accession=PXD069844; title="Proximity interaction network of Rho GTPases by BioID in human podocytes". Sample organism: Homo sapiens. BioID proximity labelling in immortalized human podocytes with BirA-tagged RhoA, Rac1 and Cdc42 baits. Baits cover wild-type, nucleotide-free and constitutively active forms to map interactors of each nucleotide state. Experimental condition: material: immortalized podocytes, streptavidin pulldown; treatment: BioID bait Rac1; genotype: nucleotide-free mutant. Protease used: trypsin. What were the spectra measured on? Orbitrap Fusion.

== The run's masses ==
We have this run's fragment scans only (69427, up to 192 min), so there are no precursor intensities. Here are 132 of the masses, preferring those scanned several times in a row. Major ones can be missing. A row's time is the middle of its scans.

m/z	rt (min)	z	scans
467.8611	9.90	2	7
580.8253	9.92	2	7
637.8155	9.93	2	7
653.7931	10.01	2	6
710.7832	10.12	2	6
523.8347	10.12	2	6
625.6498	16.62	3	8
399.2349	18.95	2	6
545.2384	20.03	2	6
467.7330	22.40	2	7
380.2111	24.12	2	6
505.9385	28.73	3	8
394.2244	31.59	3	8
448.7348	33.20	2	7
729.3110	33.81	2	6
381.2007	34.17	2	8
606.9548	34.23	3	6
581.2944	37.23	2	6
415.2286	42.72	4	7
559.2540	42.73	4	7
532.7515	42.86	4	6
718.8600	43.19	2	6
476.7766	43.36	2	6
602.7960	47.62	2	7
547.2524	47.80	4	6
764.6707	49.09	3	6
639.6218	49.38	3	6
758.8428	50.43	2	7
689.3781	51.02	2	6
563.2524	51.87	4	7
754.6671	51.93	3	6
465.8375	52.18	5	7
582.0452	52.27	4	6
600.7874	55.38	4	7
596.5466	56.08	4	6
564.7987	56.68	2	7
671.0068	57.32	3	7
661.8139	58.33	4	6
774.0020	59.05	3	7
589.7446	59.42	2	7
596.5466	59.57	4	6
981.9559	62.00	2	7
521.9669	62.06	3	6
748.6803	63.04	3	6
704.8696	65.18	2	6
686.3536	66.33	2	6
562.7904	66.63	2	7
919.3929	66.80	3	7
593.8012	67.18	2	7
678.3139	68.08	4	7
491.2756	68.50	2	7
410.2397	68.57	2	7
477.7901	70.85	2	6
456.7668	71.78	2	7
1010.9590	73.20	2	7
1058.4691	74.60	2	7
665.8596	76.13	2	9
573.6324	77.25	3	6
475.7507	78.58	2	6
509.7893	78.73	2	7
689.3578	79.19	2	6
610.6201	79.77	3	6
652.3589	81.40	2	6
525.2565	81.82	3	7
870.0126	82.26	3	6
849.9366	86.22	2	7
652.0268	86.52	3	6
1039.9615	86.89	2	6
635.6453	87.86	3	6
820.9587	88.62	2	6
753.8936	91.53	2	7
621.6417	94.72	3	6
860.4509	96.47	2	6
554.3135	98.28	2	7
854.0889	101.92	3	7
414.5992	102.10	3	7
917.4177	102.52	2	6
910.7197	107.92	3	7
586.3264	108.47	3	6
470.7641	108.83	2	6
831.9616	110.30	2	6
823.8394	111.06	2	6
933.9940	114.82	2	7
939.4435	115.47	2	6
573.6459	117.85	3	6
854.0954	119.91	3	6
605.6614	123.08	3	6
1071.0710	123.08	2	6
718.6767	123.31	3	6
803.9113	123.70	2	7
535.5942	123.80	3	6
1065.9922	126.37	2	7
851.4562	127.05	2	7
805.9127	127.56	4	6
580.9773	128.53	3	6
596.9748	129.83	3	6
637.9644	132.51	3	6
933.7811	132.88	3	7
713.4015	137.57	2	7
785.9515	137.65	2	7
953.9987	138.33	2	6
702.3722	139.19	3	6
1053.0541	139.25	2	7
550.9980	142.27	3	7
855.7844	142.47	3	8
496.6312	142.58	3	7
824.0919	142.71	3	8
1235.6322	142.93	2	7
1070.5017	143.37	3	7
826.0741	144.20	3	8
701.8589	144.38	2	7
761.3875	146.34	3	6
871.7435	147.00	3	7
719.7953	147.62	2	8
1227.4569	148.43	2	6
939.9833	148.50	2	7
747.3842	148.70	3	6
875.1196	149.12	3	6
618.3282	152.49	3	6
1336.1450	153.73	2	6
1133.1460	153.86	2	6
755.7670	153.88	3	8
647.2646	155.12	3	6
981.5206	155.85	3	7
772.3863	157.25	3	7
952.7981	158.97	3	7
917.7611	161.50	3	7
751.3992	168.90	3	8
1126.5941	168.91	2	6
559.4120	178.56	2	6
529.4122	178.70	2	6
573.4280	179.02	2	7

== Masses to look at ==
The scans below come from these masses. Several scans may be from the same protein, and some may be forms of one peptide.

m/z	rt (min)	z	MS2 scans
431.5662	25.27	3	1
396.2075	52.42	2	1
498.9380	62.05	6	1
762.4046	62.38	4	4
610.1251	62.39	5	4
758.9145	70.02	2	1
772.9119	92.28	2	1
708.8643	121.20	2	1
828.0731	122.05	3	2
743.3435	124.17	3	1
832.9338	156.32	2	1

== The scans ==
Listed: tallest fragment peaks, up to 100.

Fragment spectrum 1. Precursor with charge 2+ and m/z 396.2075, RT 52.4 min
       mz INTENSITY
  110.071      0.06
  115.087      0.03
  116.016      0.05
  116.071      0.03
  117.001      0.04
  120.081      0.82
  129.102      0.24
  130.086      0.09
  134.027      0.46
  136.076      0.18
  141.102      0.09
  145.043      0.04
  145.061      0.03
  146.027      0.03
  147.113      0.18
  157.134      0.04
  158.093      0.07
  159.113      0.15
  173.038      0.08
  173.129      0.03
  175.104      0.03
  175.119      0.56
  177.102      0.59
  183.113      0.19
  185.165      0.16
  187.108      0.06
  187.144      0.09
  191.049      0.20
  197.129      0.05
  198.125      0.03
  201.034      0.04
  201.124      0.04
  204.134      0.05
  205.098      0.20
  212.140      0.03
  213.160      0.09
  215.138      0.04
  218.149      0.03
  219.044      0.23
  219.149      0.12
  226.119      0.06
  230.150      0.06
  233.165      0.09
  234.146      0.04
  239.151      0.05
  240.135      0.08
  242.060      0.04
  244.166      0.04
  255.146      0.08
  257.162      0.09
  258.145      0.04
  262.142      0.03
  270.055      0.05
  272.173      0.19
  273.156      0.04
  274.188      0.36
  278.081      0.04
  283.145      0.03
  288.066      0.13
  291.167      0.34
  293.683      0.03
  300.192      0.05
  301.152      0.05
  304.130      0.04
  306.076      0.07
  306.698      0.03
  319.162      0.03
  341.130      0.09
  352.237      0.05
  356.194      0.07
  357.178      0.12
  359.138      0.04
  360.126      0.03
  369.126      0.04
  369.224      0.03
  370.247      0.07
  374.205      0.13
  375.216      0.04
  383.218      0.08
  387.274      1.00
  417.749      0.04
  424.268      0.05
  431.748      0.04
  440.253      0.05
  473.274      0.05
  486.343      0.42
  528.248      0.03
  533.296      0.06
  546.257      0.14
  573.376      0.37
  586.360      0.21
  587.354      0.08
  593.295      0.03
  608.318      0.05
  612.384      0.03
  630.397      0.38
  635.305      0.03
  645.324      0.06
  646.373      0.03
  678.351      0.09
Leading candidate: C[Carboxymethyl]GSVLVR (almost certain, 99%)
Ion assignments:
y3	387.274
y1	175.119
a1	134.027
y4	486.343
y6	630.397
y5	573.376
y2	274.188
b2	219.044
a2	191.049
b3-H2O	288.066
y2-NH3	257.162
b3	306.076
y3-NH3	370.247
y1-NH3	158.093
internal SVL	300.192
b2-H2O	201.034
a3	278.081
y6-H2O	612.384
y6-H2O++	306.698

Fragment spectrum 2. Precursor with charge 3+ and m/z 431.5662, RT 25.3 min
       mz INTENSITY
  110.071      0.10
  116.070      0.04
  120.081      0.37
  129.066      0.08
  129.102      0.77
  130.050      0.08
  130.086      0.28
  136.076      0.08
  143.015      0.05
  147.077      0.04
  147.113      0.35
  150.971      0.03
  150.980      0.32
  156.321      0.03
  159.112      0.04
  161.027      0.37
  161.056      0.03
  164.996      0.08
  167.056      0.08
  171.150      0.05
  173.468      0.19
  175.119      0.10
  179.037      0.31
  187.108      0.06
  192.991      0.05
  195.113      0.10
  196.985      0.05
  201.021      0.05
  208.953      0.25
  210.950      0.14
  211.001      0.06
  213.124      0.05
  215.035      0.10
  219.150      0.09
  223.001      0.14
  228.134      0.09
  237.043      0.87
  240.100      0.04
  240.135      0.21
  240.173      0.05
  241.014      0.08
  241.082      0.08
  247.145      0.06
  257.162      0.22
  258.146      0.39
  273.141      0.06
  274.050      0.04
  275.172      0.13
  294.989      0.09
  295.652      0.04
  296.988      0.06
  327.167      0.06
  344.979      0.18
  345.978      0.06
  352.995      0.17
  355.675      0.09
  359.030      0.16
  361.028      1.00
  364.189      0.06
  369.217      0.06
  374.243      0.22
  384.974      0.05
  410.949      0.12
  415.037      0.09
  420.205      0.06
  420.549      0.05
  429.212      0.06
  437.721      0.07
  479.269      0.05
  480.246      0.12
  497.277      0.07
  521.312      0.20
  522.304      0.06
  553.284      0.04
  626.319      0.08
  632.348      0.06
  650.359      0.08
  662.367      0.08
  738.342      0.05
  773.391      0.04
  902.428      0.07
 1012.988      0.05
Leading candidate: KKEEQEFVQK (almost certain, 99%)
Ion assignments:
b2++	129.102
b4++	258.146
imm. F	120.081
y1	147.113
y1-NH3	130.086
y2-H2O	257.162
y3	374.243
y4	521.312
y2	275.172
y5	650.359
b5-NH3	626.319
b7-NH3	902.428
b4-H2O	497.277
b3-NH3	369.217
y5-H2O	632.348
b2-NH3	240.173

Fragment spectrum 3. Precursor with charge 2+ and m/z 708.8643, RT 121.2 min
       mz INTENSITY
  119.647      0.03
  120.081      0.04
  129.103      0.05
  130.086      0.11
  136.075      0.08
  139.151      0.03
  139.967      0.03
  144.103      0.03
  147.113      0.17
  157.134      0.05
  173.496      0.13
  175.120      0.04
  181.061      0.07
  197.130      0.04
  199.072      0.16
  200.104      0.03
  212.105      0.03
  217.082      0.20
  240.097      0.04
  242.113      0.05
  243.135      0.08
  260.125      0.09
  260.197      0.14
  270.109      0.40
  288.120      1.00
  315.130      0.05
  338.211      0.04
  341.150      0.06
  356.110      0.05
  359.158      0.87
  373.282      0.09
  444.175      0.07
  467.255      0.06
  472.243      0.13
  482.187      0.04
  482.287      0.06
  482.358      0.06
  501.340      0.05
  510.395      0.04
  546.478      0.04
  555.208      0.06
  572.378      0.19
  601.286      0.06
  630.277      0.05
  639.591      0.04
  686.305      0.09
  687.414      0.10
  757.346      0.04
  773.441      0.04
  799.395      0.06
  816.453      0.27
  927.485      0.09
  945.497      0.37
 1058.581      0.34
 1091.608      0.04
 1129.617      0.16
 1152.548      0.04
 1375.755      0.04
Leading candidate: [Formyl]-STAALEEDAQILK (highly likely, 85%)
Ion assignments:
b3	288.120
b4	359.158
b3-H2O	270.109
y8	945.497
y9	1058.581
y7	816.453
b2	217.082
y5	572.378
y1	147.113
b2-H2O	199.072
y10	1129.617
y2	260.197
b5	472.243
y1-NH3	130.086
y6	687.414
y3	373.282
a3	260.125
y8-H2O	927.485
internal LE	243.135
internal EDAQ	444.175
b6	601.286
b4-H2O	341.150
y1-H2O	129.103
internal DAQ	315.130
y4	501.340
internal AQ	200.104

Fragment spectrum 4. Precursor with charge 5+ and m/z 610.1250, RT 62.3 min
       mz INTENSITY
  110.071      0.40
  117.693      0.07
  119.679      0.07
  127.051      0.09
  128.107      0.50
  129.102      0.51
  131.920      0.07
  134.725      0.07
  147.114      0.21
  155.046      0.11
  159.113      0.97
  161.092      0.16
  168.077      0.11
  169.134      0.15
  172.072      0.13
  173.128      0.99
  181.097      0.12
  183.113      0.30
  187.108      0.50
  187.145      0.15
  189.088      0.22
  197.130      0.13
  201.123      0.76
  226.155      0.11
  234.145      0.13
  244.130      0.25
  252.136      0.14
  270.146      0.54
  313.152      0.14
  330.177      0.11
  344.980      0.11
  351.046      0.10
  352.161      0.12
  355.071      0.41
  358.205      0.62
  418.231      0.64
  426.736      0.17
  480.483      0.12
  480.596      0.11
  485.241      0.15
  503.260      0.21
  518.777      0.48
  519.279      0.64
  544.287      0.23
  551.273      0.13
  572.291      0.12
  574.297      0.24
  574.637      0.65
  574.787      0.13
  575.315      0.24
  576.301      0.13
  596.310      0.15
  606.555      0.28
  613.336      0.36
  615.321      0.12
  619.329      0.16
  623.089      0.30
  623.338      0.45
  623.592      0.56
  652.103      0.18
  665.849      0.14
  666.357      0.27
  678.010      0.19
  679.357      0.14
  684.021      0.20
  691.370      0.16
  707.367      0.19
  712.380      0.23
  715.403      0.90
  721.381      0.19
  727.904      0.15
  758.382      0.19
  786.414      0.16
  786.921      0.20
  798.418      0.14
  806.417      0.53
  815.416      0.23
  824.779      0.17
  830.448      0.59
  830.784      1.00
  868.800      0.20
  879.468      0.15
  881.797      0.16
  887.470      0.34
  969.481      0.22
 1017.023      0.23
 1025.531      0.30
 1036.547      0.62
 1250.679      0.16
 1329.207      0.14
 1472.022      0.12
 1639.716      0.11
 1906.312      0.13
Leading candidate: no confident match

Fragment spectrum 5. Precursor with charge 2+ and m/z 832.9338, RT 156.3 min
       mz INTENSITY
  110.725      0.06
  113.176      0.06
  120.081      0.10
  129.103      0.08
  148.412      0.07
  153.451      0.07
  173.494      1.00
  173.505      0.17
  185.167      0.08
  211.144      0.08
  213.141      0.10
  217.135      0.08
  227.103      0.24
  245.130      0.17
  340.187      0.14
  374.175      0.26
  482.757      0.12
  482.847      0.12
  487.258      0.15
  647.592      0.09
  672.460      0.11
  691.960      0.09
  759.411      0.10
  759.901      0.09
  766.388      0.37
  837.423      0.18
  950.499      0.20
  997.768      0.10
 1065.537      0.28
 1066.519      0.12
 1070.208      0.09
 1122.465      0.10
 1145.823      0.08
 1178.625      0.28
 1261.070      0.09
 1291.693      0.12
Leading candidate: FPEILDLAPFC[Carboxymethyl]TLK (almost certain, 99%)
Ion assignments:
y6	766.388
y10	1178.625
y9	1065.537
b3	374.175
internal PE	227.103
y8	950.499
y7	837.423
b2	245.130
b4	487.258
internal PEI	340.187
y11	1291.693
imm. F	120.081
y13++	759.411
y1-H2O	129.103
a2	217.135

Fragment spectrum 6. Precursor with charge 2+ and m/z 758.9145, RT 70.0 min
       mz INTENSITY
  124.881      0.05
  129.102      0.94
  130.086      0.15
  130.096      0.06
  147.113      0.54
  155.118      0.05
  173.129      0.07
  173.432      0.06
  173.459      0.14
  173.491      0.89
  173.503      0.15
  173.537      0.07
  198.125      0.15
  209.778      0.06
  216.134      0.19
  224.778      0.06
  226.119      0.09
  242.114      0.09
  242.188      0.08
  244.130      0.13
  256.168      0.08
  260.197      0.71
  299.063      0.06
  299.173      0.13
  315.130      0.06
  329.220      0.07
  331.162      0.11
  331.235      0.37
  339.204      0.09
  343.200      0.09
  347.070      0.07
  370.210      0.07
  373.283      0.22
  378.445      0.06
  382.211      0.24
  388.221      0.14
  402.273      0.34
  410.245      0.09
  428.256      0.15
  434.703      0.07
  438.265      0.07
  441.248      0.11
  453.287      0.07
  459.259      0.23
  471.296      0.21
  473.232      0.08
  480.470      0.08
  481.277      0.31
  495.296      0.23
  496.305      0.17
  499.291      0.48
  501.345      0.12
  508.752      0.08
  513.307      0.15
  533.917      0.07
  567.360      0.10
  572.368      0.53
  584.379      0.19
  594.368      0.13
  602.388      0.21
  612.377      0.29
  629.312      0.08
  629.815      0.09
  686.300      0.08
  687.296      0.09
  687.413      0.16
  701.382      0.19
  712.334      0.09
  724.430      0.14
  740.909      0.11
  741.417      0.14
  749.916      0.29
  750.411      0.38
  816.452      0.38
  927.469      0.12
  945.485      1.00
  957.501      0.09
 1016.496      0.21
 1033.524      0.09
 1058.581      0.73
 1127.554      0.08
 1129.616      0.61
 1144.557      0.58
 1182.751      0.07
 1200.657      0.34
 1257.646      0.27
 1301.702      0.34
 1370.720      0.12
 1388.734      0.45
Relative to scan 3, this peptide measures about 100.10 Da heavier. Shared peaks include that scan's y2, y3, y4, y6, y7, y8, y9 and y10. Shifted by that mass: scan 3's b3 to 388.221 (b4 here), b4 to 459.259 (b5 here), b6 to 701.382 (b7 here).
Leading candidate: KSTAALEEDAQILK (almost certain, 99%)
Ion assignments:
y8	945.485
y1-H2O	129.102
y9	1058.581
y2	260.197
y10	1129.616
b11	1144.557
y1	147.113
y13	1388.734
y7	816.452
prec-NH3++	750.411
y11	1200.657
y12	1301.702
prec-H2O++	749.916
b12	1257.646
b5	459.259
y3	373.283
b10	1016.496
b7	701.382
b2	216.134
y6	687.413
y1-NH3	130.086
b2-H2O	198.125
b4	388.221
internal TAA	244.130
b3-H2O	299.173
y8-H2O	927.469
b13	1370.720
y4	501.345
b5-H2O	441.248
internal STAA	331.162
b12++ iso1	629.815
internal TAA-H2O	226.119
y2-H2O	242.188
internal AAL	256.168
b12++	629.312
b9++	473.232
b10++	508.752
b4-H2O	370.210
internal DAQ	315.130

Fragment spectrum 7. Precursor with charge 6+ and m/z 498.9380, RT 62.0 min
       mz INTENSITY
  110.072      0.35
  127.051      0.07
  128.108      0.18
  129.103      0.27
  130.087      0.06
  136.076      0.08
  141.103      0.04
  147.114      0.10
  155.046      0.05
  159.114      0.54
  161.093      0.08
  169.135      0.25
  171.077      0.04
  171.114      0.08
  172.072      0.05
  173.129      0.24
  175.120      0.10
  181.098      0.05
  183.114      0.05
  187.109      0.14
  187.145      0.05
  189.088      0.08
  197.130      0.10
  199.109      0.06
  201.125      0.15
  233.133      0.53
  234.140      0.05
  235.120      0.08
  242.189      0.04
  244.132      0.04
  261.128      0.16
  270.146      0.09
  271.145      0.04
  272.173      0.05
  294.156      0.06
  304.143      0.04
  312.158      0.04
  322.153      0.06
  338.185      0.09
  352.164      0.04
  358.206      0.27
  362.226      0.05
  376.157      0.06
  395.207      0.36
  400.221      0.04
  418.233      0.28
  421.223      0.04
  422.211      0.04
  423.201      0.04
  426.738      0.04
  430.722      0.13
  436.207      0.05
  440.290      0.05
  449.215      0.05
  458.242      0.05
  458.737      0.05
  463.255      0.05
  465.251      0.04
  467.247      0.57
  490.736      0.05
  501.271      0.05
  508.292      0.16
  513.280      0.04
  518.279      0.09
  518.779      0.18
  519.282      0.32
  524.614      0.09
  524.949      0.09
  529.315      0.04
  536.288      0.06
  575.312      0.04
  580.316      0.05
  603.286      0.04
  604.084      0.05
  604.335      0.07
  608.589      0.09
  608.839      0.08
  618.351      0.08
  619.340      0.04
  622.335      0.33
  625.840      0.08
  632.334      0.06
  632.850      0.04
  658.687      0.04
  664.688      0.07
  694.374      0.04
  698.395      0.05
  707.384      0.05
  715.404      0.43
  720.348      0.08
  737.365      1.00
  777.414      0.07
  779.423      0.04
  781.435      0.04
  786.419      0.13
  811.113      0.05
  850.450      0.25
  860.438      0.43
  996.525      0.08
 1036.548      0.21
Leading candidate: VTSVGNPTIKPHSVPSHTLPSHPVTPSSK (almost certain, 99%)
Ion assignments:
y7	715.404
imm. H	110.072
y5	519.282
y4	418.233
y1-H2O	129.103
y7++	358.206
a2	173.129
y10	1036.548
y10++	518.779
b2	201.125
y15++	786.419
y1	147.114
b3-H2O	270.146
y15+++ iso1	524.949
y15+++	524.614
internal PHSVP	518.279
y3++	161.093
y12++	625.840
y6	618.351
y19++	996.525
y15-H2O++	777.414
y19+++	664.688
y1-NH3	130.087
y18+++	632.334
internal PHS	322.153
internal PSHTL	536.288
y5-H2O	501.271
y13+++	463.255
b17+++	580.316
internal PTIK	440.290
b2-H2O	183.114
y23+++	811.113
y20+++	707.384
internal PHS-H2O	304.143
y13++	694.374
y8++	426.738
internal PHSV	421.223
internal SVG	244.132
y4-H2O	400.221
internal PSHT	423.201

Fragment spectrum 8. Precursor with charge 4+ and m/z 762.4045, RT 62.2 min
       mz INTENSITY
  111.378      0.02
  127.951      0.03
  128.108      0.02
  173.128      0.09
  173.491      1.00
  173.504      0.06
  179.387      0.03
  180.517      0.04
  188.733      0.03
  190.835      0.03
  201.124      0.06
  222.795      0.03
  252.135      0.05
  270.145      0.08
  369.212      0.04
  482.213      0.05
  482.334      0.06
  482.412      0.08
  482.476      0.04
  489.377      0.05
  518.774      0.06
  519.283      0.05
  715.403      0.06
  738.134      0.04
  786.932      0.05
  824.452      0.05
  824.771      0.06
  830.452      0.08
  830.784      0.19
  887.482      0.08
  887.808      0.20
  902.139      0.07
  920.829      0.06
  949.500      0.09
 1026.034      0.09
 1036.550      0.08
Leading candidate: VTSVGNPTIK[Carboxymethyl]PHSVPSHTLPSHPVTPSSK (less likely, 30%)
Ion assignments:
y25+++ iso1	887.808
a2	173.128
b18++	949.500
y25+++	887.482
y10	1036.550
b3-H2O	270.145
b16++	830.452
y10++	518.774
b2	201.124
y7	715.403
y5	519.283
b15++	786.932
b4-H2O	369.212

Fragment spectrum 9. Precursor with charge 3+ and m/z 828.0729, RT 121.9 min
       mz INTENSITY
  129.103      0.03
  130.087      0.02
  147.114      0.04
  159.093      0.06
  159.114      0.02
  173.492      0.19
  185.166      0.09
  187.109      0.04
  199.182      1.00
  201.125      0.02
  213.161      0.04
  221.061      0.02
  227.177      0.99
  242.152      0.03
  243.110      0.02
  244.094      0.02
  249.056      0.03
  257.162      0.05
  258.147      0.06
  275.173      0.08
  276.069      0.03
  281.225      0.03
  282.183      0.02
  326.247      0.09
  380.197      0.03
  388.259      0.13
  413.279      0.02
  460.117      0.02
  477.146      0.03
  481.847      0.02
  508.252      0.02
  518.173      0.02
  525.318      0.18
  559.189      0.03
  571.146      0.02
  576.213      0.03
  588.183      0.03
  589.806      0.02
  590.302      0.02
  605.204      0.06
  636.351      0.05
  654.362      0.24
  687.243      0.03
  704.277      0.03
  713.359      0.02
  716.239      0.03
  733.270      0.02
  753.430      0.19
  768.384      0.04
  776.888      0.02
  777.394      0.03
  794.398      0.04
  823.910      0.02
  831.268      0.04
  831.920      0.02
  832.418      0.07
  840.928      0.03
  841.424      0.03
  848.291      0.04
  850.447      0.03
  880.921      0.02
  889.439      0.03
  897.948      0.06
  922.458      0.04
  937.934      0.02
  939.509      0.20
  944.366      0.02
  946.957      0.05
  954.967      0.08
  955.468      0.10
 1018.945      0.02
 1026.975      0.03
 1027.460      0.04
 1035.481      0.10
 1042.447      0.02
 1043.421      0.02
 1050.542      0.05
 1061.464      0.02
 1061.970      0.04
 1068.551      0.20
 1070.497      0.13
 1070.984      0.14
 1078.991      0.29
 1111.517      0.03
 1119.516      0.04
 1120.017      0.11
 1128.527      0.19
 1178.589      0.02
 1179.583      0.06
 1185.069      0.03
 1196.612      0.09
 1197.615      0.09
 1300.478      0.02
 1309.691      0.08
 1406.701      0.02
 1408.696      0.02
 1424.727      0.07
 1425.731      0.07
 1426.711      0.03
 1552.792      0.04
Leading candidate: ILVSC[Carboxymethyl]NNQQDLQEWVEHLQK (almost certain, 99%)
Ion assignments:
a2	199.182
b2	227.177
y17++	1078.991
y5	654.362
y8	1068.551
y7	939.509
y6	753.430
y18++	1128.527
y4	525.318
y3	388.259
y18-NH3++	1120.017
y15++ iso1	955.468
y16++	1035.481
y9 iso1	1197.615
b3	326.247
internal LV-CO	185.166
y9	1196.612
y15++	954.967
y10	1309.691
y2	275.173
y11 iso1	1425.731
y13-NH3++	832.418
y11	1424.727
y14++	897.948
imm. W	159.093
y9-NH3	1179.583
y2-NH3	258.147
y8-H2O	1050.542
y5-H2O	636.351
y2-H2O	257.162
y12	1552.792
internal LV	213.161
internal VS	187.109
y1	147.114
y12-NH3++	768.384
y18-H2O++	1119.516
y13++ iso1	841.424
y14-NH3++	889.439
y19++	1185.069
internal SC[Carboxymethyl]NN	477.146
y1-H2O	129.103
internal SC[Carboxymethyl]	249.056
internal EHL	380.197
internal C[Carboxymethyl]N	276.069
internal LQ	242.152
y13++	840.928
b4	413.279
y1-NH3	130.087
y9-NH3++	590.302
internal NQ	243.110
y9-H2O++	589.806
internal QD	244.094
y13-H2O++	831.920
internal SC[Carboxymethyl]-CO	221.061
internal C[Carboxymethyl]NNQ	518.173
internal EHLQ	508.252
internal VS-CO	159.114

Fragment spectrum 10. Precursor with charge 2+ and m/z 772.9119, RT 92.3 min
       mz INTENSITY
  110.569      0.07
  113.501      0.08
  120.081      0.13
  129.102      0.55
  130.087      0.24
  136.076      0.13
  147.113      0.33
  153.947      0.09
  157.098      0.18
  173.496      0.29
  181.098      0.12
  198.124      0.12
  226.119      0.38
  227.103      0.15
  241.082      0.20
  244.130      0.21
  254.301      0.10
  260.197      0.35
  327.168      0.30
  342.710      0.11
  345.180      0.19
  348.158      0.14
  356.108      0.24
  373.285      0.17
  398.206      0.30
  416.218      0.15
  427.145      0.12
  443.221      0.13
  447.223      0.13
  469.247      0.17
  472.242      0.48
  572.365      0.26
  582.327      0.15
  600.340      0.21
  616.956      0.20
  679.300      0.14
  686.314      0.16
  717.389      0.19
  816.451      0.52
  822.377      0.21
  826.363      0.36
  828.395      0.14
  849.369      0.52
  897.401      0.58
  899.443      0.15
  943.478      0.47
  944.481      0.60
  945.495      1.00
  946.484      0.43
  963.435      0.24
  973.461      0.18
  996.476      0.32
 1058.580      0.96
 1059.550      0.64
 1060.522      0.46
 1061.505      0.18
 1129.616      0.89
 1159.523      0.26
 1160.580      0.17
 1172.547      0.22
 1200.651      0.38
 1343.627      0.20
Against scan 6, the neutral mass is about 27.99 Da heavier. The peaks in common include scan 6's y1, y2, y3, y7, y8, y9, y10 and y11. Shifted by that mass: that scan's b2 to 244.130, b4 to 416.218, b11 to 1172.547.
Leading candidate: [Formyl]-KSTAALEEDAQILK (more likely than not, 80%)
Ion assignments:
y8	945.495
y9	1058.580
y10	1129.616
a1	129.102
y7	816.451
y11	1200.651
b2-H2O	226.119
y2	260.197
y1	147.113
b4-H2O	398.206
b3-H2O	327.168
y1-NH3	130.087
b11	1172.547
b2	244.130
b6	600.340
b3	345.180
b9	973.461
b1	157.098
y3	373.285
b5-H2O	469.247
b6-H2O	582.327
b2-NH3	227.103
b4	416.218

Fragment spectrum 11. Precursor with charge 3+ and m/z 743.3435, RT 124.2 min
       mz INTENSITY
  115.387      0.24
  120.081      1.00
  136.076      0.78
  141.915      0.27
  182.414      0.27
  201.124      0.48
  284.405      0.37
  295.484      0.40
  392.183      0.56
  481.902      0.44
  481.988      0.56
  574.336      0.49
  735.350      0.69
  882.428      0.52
Leading candidate: VYEVVNEDPETAFC[Carboxymethyl]TLANR (about even, 60%)
Ion assignments:
imm. F	120.081
imm. Y	136.076
y6	735.350
b3	392.183
y7	882.428
y5	574.336

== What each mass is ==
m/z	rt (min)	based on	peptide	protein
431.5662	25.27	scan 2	KKEEQEFVQK	a variant or close relative of SLK
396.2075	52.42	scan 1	C[Carboxymethyl]GSVLVR	RPS2
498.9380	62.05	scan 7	VTSVGNPTIKPHSVPSHTLPSHPVTPSSK	ARHGEF7
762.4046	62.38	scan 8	VTSVGNPTIK[Carboxymethyl]PHSVPSHTLPSHPVTPSSK (only a guess)	ARHGEF7, if the peptide is right
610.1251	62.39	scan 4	unassigned	-
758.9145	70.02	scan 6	KSTAALEEDAQILK	ARHGEF7 (or a close relative)
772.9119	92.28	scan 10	[Formyl]-KSTAALEEDAQILK (uncertain)	ARHGEF7 (or a close relative), if the peptide is right
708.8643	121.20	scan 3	[Formyl]-STAALEEDAQILK	ARHGEF7 (or a close relative)
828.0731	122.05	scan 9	ILVSC[Carboxymethyl]NNQQDLQEWVEHLQK	ARHGEF7
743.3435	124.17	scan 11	VYEVVNEDPETAFC[Carboxymethyl]TLANR (uncertain)	USP16, if the peptide is right
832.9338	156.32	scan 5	FPEILDLAPFC[Carboxymethyl]TLK	USP16

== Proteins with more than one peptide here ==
- Scans 3, 6, 7 and 9: 4 peptides of Rho guanine nucleotide exchange factor 7 (ARHGEF7, Q14155). These scans cover residues 556-575, 579-607 and 702-715 of its 803 residues. 2 of the peptides could also come from a close relative. Scans 8 and 10 may belong here too.